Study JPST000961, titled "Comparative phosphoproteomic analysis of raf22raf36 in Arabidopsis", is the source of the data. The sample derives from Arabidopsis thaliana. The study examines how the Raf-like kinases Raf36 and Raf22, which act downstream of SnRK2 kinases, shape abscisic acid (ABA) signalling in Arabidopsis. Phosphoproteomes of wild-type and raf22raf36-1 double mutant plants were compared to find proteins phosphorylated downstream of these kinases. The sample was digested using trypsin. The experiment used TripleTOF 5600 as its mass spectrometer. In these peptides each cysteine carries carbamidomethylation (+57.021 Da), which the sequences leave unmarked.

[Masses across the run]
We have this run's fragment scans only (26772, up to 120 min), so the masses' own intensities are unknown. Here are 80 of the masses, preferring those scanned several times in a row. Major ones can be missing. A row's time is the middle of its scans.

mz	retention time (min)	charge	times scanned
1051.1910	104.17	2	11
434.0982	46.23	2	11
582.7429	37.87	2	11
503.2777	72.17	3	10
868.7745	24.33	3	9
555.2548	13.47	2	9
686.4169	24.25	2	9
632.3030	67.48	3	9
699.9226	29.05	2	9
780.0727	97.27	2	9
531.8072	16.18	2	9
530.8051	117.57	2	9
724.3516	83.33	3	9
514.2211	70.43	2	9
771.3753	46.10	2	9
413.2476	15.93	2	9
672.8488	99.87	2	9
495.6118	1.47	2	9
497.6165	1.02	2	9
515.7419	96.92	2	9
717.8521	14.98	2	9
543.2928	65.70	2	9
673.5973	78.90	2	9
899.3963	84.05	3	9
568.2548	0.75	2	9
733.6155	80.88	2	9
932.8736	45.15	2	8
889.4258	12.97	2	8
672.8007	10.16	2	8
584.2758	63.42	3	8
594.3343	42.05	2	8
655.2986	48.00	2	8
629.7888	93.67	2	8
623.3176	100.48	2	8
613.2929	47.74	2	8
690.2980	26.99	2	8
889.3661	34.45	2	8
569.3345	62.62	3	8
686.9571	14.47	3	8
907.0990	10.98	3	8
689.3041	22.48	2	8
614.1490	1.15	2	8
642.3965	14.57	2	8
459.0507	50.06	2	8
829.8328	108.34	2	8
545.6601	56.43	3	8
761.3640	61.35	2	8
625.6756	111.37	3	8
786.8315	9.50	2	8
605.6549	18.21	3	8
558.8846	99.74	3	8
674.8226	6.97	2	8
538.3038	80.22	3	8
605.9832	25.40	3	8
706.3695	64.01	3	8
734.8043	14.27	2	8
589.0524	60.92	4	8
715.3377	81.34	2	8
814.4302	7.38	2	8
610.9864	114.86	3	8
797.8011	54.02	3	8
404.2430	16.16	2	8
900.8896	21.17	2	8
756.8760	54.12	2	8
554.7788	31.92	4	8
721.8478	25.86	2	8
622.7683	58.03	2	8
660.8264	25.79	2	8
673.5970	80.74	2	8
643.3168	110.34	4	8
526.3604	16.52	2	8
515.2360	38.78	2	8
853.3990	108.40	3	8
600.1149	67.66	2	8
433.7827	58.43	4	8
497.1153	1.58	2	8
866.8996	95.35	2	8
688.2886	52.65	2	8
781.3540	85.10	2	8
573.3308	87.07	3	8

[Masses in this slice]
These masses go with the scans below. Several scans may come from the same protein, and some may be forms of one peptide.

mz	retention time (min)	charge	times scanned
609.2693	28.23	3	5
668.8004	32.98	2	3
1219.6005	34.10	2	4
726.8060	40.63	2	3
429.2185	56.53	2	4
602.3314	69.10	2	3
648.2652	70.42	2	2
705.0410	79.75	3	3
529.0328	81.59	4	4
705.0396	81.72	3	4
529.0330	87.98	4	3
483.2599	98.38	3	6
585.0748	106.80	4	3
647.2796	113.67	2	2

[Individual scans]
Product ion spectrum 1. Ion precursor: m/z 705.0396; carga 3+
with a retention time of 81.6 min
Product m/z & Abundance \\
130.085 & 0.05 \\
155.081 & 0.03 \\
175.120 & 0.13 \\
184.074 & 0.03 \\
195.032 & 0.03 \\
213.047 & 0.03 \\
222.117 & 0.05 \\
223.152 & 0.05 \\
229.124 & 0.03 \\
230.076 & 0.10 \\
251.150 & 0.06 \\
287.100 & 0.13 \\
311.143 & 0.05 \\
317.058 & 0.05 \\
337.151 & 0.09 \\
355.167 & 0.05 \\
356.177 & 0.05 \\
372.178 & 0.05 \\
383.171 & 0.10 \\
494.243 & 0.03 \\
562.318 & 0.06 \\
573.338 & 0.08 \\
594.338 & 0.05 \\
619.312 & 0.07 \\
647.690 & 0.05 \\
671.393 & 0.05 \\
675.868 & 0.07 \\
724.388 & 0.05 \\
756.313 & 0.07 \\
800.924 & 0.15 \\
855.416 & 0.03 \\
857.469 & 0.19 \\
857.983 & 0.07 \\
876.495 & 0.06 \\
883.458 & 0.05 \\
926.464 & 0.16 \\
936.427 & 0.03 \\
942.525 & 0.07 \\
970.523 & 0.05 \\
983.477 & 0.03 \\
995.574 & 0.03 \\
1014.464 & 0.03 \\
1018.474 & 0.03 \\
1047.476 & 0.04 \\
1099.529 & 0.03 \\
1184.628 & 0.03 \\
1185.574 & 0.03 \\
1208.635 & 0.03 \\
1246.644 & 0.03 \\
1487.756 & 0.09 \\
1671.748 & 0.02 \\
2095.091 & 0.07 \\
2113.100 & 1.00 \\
Possible sequences:
#1 DNGLLLHIHRAM[+31.9898]HAVIDR: very likely, 85%
From: Ribulose bisphosphate carboxylase large chain (rbcL, O03042)
Peak identities: 175.120 y1, 573.338 y5, 619.312 y10++, 675.868 y11++, 1487.756 y12, 800.924 y13++, 857.469 y14++, 942.525 y16++, 230.076 b2, 287.100 b3, 876.495 b8, 855.416 y7-H2O, 926.464 y8-H2O, 213.047 b2-NH3, 2113.100 p

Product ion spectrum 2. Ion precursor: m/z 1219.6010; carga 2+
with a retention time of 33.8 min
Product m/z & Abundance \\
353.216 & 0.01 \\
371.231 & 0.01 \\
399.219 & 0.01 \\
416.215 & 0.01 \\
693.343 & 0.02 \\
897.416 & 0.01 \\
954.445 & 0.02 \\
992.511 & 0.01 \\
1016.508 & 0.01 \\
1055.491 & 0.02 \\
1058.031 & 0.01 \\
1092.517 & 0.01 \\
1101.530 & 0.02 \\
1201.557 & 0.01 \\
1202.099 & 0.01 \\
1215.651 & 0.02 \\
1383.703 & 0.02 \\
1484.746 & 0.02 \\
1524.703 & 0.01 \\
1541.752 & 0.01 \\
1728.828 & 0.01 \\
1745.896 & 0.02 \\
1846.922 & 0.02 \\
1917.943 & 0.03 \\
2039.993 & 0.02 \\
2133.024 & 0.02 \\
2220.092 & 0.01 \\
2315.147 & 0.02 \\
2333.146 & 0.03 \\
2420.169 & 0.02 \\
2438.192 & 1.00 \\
Possible sequences:
#1 ELGVPIVM[+15.9949]HDYLTGGFTANTSLS: very likely, 90%
#2 ELGVPIVMH[+15.9949]DYLTGGFTANTSLS: long shot, 5%
Too few site-determining ions to place the modification firmly.
From: Ribulose bisphosphate carboxylase large chain (rbcL, O03042)
Peak identities (first sequence): 693.343 y7, 897.416 y9, 954.445 y10, 1055.491 y11, 2039.993 y19, 399.219 b4, 992.511 b9, 1383.703 b12, 1484.746 b13, 1541.752 b14, 1846.922 b17, 1917.943 b18, 1016.508 b19++, 2133.024 b20, 2220.092 b21, 2333.146 b22, 1058.031 b20-H2O++, 1101.530 b21-H2O++, 2315.147 b22-H2O, 371.231 a4, 2438.192 p, 416.215 internal NTSL

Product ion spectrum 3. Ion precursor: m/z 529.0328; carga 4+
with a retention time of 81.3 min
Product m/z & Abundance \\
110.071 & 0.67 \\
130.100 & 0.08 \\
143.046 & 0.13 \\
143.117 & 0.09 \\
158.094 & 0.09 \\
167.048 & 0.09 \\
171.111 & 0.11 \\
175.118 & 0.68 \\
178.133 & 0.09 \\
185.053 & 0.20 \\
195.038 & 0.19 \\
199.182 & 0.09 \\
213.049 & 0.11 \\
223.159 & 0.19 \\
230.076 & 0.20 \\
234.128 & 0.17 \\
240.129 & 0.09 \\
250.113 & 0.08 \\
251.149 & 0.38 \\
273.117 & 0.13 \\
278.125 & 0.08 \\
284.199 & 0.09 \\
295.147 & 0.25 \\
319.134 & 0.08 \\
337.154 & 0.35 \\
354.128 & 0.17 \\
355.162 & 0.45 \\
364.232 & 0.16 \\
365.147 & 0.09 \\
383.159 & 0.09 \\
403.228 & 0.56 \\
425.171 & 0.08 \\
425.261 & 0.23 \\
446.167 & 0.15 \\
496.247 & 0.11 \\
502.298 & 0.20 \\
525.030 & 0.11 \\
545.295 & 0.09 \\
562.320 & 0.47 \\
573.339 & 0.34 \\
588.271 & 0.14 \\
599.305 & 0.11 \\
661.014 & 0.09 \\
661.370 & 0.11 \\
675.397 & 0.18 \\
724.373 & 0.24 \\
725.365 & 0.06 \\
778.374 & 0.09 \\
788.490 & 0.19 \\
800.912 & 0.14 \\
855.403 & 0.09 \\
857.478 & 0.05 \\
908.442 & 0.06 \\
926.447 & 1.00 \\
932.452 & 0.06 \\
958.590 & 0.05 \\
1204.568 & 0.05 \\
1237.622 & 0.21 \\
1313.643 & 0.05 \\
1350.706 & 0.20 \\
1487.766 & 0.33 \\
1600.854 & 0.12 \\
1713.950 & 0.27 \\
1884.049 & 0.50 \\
Possible sequences:
#1 DNGLLLHIHRAM[+15.9949]H[+15.9949]AVIDR: long shot, 35%
#2 DNGLLLHIH[+15.9949]RAM[+15.9949]HAVIDR: long shot, 35%
Too few site-determining ions to place the modification firmly.
From: Ribulose bisphosphate carboxylase large chain (rbcL, O03042), if the peptide is right
Peak identities (first sequence): 175.118 y1, 403.228 y3, 502.298 y4, 573.339 y5, 1237.622 y10, 1350.706 y11, 1487.766 y12, 1600.854 y13, 800.912 y13++, 1713.950 y14, 857.478 y14++, 1884.049 y16, 230.076 b2, 158.094 y1-NH3, 273.117 y2-NH3, 855.403 y7-H2O, 926.447 y8-H2O, 213.049 b2-NH3, 383.159 b4-NH3, 496.247 b5-NH3, 143.117 internal GL-CO, 171.111 internal GL, 251.149 internal LH, 284.199 internal GLL, 364.232 internal LLH, 110.071 imm. H

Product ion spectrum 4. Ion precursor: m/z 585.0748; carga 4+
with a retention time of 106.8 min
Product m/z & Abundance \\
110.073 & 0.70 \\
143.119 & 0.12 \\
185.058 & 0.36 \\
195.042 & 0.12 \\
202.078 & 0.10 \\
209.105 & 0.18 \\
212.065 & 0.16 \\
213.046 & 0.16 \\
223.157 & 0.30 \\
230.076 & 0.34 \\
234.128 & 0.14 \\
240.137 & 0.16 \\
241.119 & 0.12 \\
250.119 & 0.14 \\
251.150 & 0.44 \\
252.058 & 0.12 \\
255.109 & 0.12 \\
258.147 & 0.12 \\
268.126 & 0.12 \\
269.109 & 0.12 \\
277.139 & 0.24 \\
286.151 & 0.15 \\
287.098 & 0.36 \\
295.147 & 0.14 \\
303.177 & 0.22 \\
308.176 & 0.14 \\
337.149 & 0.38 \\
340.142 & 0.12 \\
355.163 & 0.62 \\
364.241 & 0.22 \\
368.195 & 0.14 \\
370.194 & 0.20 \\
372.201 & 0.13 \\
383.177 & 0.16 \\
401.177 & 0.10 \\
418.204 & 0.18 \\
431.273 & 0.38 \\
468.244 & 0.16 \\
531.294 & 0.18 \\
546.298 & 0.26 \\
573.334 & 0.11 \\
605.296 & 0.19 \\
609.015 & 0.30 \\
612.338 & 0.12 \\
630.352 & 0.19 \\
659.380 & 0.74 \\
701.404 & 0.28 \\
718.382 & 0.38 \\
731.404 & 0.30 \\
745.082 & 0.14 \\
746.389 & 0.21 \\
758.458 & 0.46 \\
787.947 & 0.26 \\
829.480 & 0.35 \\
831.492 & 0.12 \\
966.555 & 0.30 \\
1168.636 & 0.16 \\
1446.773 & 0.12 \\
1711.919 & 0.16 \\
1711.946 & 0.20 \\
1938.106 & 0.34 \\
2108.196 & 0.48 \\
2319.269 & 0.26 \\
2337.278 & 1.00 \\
Against scan 1, the neutral mass is about 224.17 Da heavier. Recurring here: that scan's b2 and b3. Moved by the same mass, divided by the ion's charge: scan 1's y10++ to 731.404 (y12++ here), y11++ to 787.947 (y13++ here), y12 to 1711.919 (y14 here).
Possible sequences:
#1 DNGLLLHIHRAMHAVIDRQK: near certain, 99%
From: Ribulose bisphosphate carboxylase large chain (rbcL, O03042)
Peak identities: 431.273 y3, 546.298 y4, 659.380 y5, 758.458 y6, 829.480 y7, 966.555 y8, 1168.636 y10, 731.404 y12++, 787.947 y13++, 1711.919 y14, 609.015 y15+++, 1938.106 y16, 2108.196 y18, 230.076 b2, 287.098 b3, 258.147 y2-NH3, 212.065 b2-H2O, 746.389 b7-NH3, 612.338 b11-NH3++, 202.078 a2, 2337.278 p, 209.105 internal HA, 223.157 internal LH-CO, 251.150 internal LH, 269.109 internal MH, 340.142 internal AMH, 110.073 imm. H

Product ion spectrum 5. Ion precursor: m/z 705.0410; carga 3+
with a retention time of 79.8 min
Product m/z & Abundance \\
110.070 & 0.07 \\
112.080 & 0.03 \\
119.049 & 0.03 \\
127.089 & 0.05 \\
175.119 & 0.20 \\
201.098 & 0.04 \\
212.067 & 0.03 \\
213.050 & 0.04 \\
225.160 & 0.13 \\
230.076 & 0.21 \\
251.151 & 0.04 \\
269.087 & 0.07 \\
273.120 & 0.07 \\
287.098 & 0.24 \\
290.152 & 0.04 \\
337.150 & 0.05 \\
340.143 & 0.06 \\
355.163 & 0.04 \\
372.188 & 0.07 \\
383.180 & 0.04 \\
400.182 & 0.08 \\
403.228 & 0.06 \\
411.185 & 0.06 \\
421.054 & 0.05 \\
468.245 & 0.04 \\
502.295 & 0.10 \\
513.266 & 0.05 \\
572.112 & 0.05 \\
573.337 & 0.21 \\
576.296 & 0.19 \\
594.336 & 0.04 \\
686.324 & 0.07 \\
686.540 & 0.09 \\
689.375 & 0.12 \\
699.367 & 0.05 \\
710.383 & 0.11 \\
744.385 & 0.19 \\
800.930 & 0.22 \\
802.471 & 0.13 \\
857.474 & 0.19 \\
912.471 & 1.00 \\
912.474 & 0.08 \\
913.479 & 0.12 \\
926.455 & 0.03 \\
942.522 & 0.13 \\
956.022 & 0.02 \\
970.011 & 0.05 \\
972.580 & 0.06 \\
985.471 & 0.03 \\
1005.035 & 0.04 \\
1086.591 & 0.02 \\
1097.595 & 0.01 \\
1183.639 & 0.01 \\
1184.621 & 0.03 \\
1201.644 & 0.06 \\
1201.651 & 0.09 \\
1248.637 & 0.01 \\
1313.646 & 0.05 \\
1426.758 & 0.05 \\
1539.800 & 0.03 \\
Possible sequences:
#1 DNGLLLH[+15.9949]IHRAM[+15.9949]HAVIDR: long shot, 30%
#2 DNGLLLHIH[+15.9949]RAM[+15.9949]HAVIDR: long shot, 30%
#3 DNGLLLHIHRAM[+15.9949]H[+15.9949]AVIDR: long shot, 5%
Too few site-determining ions to place the modification firmly.
From: Ribulose bisphosphate carboxylase large chain (rbcL, O03042), if the peptide is right
Peak identities (first sequence): 175.119 y1, 403.228 y3, 502.295 y4, 573.337 y5, 710.383 y6, 744.385 y12++, 800.930 y13++, 857.474 y14++, 942.522 y16++, 230.076 b2, 287.098 b3, 400.182 b4, 513.266 b5, 912.474 b16++, 970.011 b17++, 273.120 y2-NH3, 212.067 b2-H2O, 213.050 b2-NH3, 269.087 b3-H2O, 372.188 a4, 699.367 p-NH3+++, 251.151 internal IH, 110.070 imm. H

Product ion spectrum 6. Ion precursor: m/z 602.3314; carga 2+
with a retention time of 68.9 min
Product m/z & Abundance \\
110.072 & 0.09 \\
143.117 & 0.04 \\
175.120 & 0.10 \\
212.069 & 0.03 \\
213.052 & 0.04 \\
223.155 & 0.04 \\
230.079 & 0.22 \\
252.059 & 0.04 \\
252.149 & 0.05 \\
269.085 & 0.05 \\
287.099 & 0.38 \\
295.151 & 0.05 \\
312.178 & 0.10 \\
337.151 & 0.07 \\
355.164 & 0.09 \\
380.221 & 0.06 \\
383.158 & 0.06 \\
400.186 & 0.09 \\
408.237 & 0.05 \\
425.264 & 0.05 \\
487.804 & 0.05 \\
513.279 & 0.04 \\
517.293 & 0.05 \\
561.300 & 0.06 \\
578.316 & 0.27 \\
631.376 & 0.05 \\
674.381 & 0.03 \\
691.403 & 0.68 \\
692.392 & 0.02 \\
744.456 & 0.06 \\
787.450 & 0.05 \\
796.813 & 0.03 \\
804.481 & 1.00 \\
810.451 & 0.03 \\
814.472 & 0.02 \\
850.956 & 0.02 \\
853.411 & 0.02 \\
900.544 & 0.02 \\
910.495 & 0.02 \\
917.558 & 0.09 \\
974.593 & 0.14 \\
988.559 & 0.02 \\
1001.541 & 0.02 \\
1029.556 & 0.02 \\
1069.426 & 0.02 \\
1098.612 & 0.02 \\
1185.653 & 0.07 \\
Relative to scan 4, the neutral mass is about 1133.62 Da lighter. Recurring here: that scan's b2 and b3. Shifted by that mass: that scan's y16 to 804.481 (y6 here), y18 to 974.593 (y8 here).
Possible sequences:
#1 DNGLLLH[+15.9949]IHR: very likely, 90%
From: Ribulose bisphosphate carboxylase large chain (rbcL, O03042)
Peak identities: 175.120 y1, 312.178 y2, 425.264 y3, 578.316 y4, 691.403 y5, 804.481 y6, 917.558 y7, 974.593 y8, 487.804 y8++, 230.079 b2, 287.099 b3, 400.186 b4, 1029.556 b9, 295.151 y2-NH3, 408.237 y3-NH3, 561.300 y4-NH3, 674.381 y5-NH3, 787.450 y6-NH3, 900.544 y7-NH3, 212.069 b2-H2O, 213.052 b2-NH3, 269.085 b3-H2O, 383.158 b4-NH3, 517.293 internal LH[+15.9949]IH, 110.072 imm. H

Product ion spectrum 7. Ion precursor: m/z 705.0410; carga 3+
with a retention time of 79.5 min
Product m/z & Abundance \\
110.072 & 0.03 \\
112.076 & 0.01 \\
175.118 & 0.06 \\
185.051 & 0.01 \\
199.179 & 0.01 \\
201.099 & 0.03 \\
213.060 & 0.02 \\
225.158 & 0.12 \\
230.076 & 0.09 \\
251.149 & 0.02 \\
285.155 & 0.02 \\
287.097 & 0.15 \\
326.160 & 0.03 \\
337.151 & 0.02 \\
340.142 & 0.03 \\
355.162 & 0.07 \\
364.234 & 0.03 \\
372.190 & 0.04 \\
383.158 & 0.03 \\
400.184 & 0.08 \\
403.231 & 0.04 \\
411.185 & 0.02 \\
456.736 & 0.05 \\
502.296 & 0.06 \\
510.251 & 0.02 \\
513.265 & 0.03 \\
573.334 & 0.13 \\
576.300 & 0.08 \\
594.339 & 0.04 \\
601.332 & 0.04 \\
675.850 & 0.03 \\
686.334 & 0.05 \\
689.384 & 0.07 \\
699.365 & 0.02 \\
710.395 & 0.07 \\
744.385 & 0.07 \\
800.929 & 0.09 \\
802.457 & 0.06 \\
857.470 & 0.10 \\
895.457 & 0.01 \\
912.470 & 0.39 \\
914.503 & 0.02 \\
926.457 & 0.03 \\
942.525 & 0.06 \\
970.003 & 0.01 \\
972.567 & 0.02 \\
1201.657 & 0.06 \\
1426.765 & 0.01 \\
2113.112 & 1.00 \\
Against scan 6, this peptide measures about 909.45 Da heavier. Recurring here: that scan's b2, b3, b4 and y1. Shifted by that mass, divided by the ion's charge: that scan's y8++ to 942.525 (y16++ here).
Possible sequences:
#1 DNGLLLHIH[+15.9949]RAM[+15.9949]HAVIDR: toss-up, 60%
#2 DNGLLLH[+15.9949]IHRAM[+15.9949]HAVIDR: long shot, 5%
Too few site-determining ions to place the modification firmly.
From: Ribulose bisphosphate carboxylase large chain (rbcL, O03042), if the peptide is right
Peak identities (first sequence): 175.118 y1, 403.231 y3, 502.296 y4, 573.334 y5, 710.395 y6, 675.850 y11++, 744.385 y12++, 800.929 y13++, 857.470 y14++, 942.525 y16++, 230.076 b2, 287.097 b3, 400.184 b4, 513.265 b5, 970.003 b17++, 383.158 b4-NH3, 699.365 p-NH3+++, 2113.112 p, 285.155 internal NGL, 364.234 internal LLH, 110.072 imm. H

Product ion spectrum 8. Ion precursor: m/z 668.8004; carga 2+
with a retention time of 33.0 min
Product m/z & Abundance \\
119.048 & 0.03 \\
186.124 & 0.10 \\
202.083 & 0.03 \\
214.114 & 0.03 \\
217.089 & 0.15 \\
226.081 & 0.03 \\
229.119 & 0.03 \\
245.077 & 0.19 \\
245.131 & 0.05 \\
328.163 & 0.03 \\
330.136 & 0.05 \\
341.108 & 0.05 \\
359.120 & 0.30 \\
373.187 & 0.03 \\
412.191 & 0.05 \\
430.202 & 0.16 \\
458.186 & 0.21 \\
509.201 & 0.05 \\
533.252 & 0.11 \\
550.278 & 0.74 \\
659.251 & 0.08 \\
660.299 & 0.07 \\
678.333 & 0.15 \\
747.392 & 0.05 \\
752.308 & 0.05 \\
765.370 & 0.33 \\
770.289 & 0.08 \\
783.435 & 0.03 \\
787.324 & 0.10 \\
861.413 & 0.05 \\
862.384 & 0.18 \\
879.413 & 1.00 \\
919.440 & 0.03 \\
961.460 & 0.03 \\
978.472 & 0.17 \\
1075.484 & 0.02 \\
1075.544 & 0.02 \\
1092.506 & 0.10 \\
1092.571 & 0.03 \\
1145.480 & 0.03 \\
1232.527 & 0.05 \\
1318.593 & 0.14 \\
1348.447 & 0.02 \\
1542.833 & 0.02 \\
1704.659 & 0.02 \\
Possible sequences:
#1 DENVNSQPFMR: near certain, 99%
From: Ribulose bisphosphate carboxylase large chain (rbcL, O03042) (or a close relative)
Peak identities: 550.278 y4, 678.333 y5, 765.370 y6, 879.413 y7, 978.472 y8, 1092.506 y9, 245.077 b2, 359.120 b3, 458.186 b4, 659.251 b6, 787.324 b7, 533.252 y4-NH3, 861.413 y7-H2O, 862.384 y7-NH3, 961.460 y8-NH3, 1075.484 y9-NH3, 341.108 b3-H2O, 770.289 b7-NH3, 1145.480 b10-NH3, 660.299 p-NH3++, 202.083 internal NS, 328.163 internal NVN, 373.187 internal QPF

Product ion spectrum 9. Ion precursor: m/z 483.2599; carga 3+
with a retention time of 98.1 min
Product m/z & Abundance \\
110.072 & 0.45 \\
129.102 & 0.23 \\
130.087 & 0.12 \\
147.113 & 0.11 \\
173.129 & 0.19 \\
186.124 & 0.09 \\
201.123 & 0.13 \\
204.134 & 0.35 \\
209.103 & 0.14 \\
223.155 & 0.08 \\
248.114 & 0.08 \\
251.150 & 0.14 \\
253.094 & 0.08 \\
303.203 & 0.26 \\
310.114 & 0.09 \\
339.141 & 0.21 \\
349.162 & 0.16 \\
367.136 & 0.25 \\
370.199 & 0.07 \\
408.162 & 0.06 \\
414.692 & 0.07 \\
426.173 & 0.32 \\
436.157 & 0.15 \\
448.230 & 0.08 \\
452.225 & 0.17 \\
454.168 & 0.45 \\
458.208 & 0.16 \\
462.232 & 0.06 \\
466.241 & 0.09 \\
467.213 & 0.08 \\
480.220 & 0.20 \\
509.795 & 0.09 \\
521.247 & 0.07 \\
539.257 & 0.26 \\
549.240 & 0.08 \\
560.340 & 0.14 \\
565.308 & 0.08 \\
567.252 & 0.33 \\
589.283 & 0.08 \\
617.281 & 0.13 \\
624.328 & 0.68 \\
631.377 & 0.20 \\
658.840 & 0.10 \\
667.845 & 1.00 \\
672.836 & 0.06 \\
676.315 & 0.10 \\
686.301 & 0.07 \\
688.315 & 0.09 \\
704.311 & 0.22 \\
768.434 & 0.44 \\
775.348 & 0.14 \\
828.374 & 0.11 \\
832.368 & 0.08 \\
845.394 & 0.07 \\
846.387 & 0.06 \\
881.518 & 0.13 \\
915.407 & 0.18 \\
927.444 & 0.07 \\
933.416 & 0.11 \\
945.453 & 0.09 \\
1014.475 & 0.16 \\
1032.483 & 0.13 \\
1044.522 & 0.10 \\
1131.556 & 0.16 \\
Possible sequences:
#1 LSGGDHIHAGTVVGK: near certain, 99%
From: Ribulose bisphosphate carboxylase large chain (rbcL, O03042)
Peak identities: 147.113 y1, 204.134 y2, 303.203 y3, 560.340 y6, 631.377 y7, 768.434 y8, 881.518 y9, 509.795 y10++, 624.328 y13++, 667.845 y14++, 201.123 b2, 567.252 b6, 945.453 b10, 129.102 y1-H2O, 130.087 y1-NH3, 186.124 y2-H2O, 658.840 y14-H2O++, 549.240 b6-H2O, 927.444 b10-H2O, 173.129 a2, 539.257 a6, 209.103 internal HA, 223.155 internal HI-CO, 251.150 internal HI, 253.094 internal DH, 310.114 internal GDH, 367.136 internal GGDH, 110.072 imm. H

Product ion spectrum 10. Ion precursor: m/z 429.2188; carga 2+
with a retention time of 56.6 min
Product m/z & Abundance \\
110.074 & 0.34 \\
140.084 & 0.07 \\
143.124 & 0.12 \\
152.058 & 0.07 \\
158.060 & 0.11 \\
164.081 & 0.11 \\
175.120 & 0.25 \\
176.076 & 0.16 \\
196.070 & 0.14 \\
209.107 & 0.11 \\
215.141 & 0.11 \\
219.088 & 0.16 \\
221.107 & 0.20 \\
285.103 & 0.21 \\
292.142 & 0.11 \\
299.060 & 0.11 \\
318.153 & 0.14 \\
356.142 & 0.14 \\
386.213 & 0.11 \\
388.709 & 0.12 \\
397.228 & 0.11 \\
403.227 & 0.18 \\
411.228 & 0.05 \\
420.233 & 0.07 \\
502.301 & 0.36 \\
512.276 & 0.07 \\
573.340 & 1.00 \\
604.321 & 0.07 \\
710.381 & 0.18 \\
Possible sequences:
#1 M[+15.9949]HAVIDR: very likely, 95%
#2 MH[+15.9949]AVIDR: long shot, 5%
Too few site-determining ions to place the modification firmly.
From: Ribulose bisphosphate carboxylase large chain (rbcL, O03042)
Peak identities (first sequence): 175.120 y1, 403.227 y3, 502.301 y4, 573.340 y5, 710.381 y6, 285.103 b2, 356.142 b3, 292.142 b3-CH4SO, 110.074 imm. H

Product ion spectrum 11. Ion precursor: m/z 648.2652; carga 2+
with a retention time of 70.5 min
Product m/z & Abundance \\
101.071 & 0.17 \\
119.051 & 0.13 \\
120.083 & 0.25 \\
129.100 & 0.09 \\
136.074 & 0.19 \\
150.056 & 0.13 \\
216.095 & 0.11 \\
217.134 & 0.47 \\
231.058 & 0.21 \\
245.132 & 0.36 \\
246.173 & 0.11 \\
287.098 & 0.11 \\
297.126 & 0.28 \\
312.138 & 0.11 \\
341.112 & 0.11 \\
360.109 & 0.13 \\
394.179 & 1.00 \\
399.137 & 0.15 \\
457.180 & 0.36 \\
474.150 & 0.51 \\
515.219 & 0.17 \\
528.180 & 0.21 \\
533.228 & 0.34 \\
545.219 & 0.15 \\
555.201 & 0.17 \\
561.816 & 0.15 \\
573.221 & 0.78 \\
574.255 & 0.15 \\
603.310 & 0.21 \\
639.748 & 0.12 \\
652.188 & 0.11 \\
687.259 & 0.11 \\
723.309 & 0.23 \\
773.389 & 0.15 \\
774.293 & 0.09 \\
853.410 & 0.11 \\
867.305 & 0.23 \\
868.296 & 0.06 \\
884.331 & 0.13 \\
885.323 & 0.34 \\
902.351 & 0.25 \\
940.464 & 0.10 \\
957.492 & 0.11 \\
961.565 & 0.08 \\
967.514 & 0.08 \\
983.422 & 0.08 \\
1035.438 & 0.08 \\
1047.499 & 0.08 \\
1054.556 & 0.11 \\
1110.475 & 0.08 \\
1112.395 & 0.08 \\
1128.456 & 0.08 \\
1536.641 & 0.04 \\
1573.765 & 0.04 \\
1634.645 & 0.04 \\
Possible sequences:
#1 DDENVNSQPFM: near certain, 99%
From: Ribulose bisphosphate carboxylase large chain (rbcL, O03042) (or a close relative)
Peak identities: 150.056 y1, 297.126 y2, 394.179 y3, 723.309 y6, 231.058 b2, 360.109 b3, 474.150 b4, 573.221 b5, 687.259 b6, 774.293 b7, 902.351 b8, 555.201 b5-H2O, 884.331 b8-H2O, 885.323 b8-NH3, 1128.456 b10-H2O, 545.219 a5, 639.748 p-NH3++, 101.071 imm. Q, 120.083 imm. F

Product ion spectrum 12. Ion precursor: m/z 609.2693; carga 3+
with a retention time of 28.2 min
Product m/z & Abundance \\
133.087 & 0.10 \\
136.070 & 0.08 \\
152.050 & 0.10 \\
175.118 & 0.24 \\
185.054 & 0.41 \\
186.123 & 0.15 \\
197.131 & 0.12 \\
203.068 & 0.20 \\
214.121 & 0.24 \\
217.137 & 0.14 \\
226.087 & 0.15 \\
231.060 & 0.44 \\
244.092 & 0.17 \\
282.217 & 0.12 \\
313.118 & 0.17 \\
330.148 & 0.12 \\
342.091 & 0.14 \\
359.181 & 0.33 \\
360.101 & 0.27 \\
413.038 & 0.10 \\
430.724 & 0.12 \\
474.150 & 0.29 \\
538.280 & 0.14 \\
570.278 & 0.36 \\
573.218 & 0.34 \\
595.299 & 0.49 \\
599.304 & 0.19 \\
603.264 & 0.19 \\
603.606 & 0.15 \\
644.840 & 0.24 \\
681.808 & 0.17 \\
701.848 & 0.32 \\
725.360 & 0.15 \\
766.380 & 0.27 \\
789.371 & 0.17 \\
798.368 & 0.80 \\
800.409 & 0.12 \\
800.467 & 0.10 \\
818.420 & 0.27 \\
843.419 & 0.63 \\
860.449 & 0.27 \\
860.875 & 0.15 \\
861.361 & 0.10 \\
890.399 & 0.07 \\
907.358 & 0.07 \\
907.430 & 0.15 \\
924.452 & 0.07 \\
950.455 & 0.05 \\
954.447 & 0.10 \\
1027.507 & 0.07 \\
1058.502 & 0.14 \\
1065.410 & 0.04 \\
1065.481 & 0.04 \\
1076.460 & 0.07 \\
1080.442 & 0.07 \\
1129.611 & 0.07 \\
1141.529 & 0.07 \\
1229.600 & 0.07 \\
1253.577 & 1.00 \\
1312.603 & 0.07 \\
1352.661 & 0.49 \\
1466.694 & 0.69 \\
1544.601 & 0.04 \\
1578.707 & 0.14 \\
Relative to scan 11, this peptide measures about 530.27 Da heavier. Shared peaks include that scan's b2, b3, b4 and b5. Shifted by that mass: that scan's y3 to 924.452 (y6 here), y6 to 1253.577 (y9 here).
Possible sequences:
#1 DDENVNSQPFM[+15.9949]RW[+15.9949]R: likely, 65%
From: Ribulose bisphosphate carboxylase large chain (rbcL, O03042) (or a close relative), if the peptide is right
Peak identities: 175.118 y1, 924.452 y6, 570.278 y8++, 1253.577 y9, 1352.661 y10, 1466.694 y11, 798.368 y12++, 231.060 b2, 360.101 b3, 474.150 b4, 573.218 b5, 359.181 y2-H2O, 860.449 y6-CH4SO, 907.430 y6-NH3, 1578.707 y12-NH3, 789.371 y12-H2O++, 342.091 b3-H2O, 203.068 a2, 603.264 p-H2O+++, 244.092 internal EN

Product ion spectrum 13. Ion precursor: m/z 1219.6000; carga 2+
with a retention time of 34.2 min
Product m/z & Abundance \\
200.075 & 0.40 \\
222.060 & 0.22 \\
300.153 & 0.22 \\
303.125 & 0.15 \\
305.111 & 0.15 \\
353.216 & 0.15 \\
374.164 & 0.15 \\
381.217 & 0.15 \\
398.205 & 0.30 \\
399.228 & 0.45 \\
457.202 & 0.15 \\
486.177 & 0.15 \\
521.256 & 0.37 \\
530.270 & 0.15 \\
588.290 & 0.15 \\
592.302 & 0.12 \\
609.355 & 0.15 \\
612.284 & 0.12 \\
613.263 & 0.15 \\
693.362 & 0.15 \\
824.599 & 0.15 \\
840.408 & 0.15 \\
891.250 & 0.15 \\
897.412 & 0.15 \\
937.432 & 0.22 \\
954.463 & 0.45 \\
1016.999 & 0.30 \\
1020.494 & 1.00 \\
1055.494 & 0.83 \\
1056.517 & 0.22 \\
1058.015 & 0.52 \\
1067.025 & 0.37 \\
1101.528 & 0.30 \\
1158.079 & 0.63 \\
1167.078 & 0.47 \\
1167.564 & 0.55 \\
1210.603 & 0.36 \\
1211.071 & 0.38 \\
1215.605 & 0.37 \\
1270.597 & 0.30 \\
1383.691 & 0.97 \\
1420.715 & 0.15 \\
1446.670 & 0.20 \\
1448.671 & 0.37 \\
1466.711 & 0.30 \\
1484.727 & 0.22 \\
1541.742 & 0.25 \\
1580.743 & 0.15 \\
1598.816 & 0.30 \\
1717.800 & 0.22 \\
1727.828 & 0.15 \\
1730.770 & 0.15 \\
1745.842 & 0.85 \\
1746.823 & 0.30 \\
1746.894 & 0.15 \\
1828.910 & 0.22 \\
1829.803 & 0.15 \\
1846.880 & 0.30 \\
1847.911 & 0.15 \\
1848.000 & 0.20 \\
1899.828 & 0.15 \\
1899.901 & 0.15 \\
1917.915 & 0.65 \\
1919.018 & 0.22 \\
The same precursor as scan 2 and at about the same time. Shared peaks include that scan's b4, b12, b13, b14, b18, y10 and y11.
Possible sequences:
#1 ELGVPIVM[+15.9949]HDYLTGGFTANTSLS: very likely, 90%
#2 ELGVPIVMH[+15.9949]DYLTGGFTANTSLS: long shot, 5%
Too few site-determining ions to place the modification firmly.
From: Ribulose bisphosphate carboxylase large chain (rbcL, O03042)
Peak identities (first sequence): 521.256 y5, 592.302 y6, 840.408 y8, 954.463 y10, 1055.494 y11, 1446.670 y14, 1730.770 y16, 1829.803 y17, 1020.494 y19++, 300.153 b3, 399.228 b4, 609.355 b6, 1270.597 b11, 1383.691 b12, 1484.727 b13, 1541.742 b14, 1598.816 b15, 1745.842 b16, 1846.880 b17, 1917.915 b18, 1067.025 b20++, 1167.078 b22++, 937.432 y10-NH3, 381.217 b4-H2O, 1466.711 b13-H2O, 1727.828 b16-H2O, 1828.910 b17-H2O, 1899.901 b18-H2O, 1058.015 b20-H2O++, 1101.528 b21-H2O++, 1158.079 b22-H2O++, 1210.603 p-H2O++, 1211.071 p-NH3++, 374.164 internal ANTS

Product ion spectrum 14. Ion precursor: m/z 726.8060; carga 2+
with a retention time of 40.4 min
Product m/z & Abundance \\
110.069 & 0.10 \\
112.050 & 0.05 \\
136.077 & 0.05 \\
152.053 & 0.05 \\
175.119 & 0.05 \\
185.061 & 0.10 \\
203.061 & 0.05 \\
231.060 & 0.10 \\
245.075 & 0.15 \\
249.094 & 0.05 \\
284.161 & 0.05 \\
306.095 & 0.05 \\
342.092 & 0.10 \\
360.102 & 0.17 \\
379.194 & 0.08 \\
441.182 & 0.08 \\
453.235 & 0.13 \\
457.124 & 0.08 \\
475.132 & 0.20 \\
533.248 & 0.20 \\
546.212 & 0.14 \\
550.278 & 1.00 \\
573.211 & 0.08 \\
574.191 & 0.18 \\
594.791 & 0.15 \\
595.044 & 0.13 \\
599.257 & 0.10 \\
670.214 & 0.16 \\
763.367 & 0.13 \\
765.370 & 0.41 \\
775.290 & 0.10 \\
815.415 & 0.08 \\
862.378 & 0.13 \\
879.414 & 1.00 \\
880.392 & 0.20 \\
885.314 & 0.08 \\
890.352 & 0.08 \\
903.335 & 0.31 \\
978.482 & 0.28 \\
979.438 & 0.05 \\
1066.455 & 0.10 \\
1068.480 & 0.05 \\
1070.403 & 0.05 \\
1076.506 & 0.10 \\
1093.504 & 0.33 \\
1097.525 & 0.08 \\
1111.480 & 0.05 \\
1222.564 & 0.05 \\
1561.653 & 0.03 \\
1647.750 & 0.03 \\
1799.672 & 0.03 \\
Compared with scan 8, this peptide measures about 116.01 Da heavier. Recurring here: scan 8's y4, y6, y7 and y8. Shifted by that mass: that scan's b3 to 475.132 (b4 here), b4 to 574.191 (b5 here), b7 to 903.335 (b8 here).
Possible sequences:
#1 DDEN[+0.9840]VNSQPFMR: near certain, 99%
From: Ribulose bisphosphate carboxylase large chain (rbcL, O03042) (or a close relative)
Peak identities: 175.119 y1, 453.235 y3, 550.278 y4, 765.370 y6, 879.414 y7, 978.482 y8, 1093.504 y9, 1222.564 y10, 231.060 b2, 360.102 b3, 475.132 b4, 574.191 b5, 903.335 b8, 533.248 y4-NH3, 862.378 y7-NH3, 342.092 b3-H2O, 457.124 b4-H2O, 885.314 b8-H2O, 245.075 internal DE

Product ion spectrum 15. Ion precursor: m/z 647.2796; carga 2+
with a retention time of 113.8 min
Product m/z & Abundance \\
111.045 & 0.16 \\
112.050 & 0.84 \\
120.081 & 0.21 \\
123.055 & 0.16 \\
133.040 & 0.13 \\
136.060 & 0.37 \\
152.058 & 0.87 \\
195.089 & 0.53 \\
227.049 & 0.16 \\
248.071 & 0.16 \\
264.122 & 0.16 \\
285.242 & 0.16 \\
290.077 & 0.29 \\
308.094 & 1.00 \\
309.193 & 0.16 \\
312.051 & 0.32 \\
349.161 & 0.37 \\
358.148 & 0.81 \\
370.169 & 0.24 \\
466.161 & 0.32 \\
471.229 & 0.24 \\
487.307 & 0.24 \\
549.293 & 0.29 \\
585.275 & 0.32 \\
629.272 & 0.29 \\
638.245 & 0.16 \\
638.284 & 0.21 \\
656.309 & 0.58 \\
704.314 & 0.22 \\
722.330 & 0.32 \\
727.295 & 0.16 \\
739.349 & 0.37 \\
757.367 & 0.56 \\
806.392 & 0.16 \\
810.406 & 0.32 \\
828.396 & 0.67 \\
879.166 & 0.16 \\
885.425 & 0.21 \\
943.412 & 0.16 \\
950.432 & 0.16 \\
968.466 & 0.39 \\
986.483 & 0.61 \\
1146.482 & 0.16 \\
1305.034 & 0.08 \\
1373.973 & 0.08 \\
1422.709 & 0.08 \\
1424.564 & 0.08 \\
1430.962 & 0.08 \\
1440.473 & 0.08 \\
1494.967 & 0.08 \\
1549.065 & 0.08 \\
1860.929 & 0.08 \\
Possible sequences:
#1 GHYLNATAGTCE: near certain, 99%
From: Ribulose bisphosphate carboxylase large chain (rbcL, O03042) (or a close relative)
Peak identities: 308.094 y2, 466.161 y4, 638.245 y6, 195.089 b2, 358.148 b3, 471.229 b4, 585.275 b5, 656.309 b6, 757.367 b7, 828.396 b8, 885.425 b9, 986.483 b10, 1146.482 b11, 290.077 y2-H2O, 739.349 b7-H2O, 968.466 b10-H2O, 638.284 p-H2O++

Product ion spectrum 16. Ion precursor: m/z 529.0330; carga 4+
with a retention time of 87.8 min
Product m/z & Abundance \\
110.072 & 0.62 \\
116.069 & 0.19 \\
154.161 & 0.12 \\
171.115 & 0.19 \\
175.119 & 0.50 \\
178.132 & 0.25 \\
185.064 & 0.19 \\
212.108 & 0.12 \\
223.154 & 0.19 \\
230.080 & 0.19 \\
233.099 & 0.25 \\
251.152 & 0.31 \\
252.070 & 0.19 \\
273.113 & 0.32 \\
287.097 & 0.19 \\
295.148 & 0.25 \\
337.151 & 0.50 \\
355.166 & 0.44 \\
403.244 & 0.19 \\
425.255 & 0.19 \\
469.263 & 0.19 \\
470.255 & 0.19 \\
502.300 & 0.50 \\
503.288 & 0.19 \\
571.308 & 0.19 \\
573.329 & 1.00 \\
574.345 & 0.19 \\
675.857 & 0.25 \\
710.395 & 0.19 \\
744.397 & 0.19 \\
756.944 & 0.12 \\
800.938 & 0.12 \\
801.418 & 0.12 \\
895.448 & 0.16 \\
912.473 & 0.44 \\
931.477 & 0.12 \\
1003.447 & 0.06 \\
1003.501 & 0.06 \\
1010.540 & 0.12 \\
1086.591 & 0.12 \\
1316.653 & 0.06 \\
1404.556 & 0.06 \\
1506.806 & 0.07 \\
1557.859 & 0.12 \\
Compared with scan 6, this peptide measures about 909.45 Da heavier. Recurring here: that scan's b2, b3 and y1.
Possible sequences:
#1 DNGLLLHIH[+15.9949]RAM[+15.9949]HAVIDR: likely, 65%
From: Ribulose bisphosphate carboxylase large chain (rbcL, O03042), if the peptide is right
Peak identities: 175.119 y1, 502.300 y4, 573.329 y5, 710.395 y6, 675.857 y11++, 744.397 y12++, 800.938 y13++, 230.080 b2, 287.097 b3, 912.473 b16++, 171.115 internal GL, 223.154 internal LH-CO, 251.152 internal LH, 110.072 imm. H

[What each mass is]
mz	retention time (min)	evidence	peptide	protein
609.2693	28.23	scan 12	DDENVNSQPFM[+15.9949]RW[+15.9949]R (uncertain)	rbcL (or a close relative), if the peptide is right
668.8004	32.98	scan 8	DENVNSQPFMR	rbcL (or a close relative)
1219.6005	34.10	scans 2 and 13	ELGVPIVM[+15.9949]HDYLTGGFTANTSLS (site uncertain)	rbcL
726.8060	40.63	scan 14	DDEN[+0.9840]VNSQPFMR	rbcL (or a close relative)
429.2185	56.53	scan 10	M[+15.9949]HAVIDR (site uncertain)	rbcL
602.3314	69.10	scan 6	DNGLLLH[+15.9949]IHR	rbcL
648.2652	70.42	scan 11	DDENVNSQPFM	rbcL (or a close relative)
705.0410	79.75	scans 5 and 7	DNGLLLHIH[+15.9949]RAM[+15.9949]HAVIDR (uncertain)	rbcL, if the peptide is right
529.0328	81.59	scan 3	DNGLLLHIHRAM[+15.9949]H[+15.9949]AVIDR (only a guess)	rbcL, if the peptide is right
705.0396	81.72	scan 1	DNGLLLHIHRAM[+31.9898]HAVIDR	rbcL
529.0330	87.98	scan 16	DNGLLLHIH[+15.9949]RAM[+15.9949]HAVIDR (uncertain)	rbcL, if the peptide is right
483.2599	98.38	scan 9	LSGGDHIHAGTVVGK	rbcL
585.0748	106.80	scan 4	DNGLLLHIHRAMHAVIDRQK	rbcL
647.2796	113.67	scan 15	GHYLNATAGTCE	rbcL (or a close relative)

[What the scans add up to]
- Scans 1, 2, 4, 6, 8, 9, 10, 11, 13, 14 and 15: 10 peptides of Ribulose bisphosphate carboxylase large chain (rbcL, O03042). These scans cover residues 202-213, 237-248, 259-281, 286-305 and 320-334 of its 479 residues. 4 of the peptides could also come from a close relative. Scans 3, 5, 7, 12 and 16 may belong here too.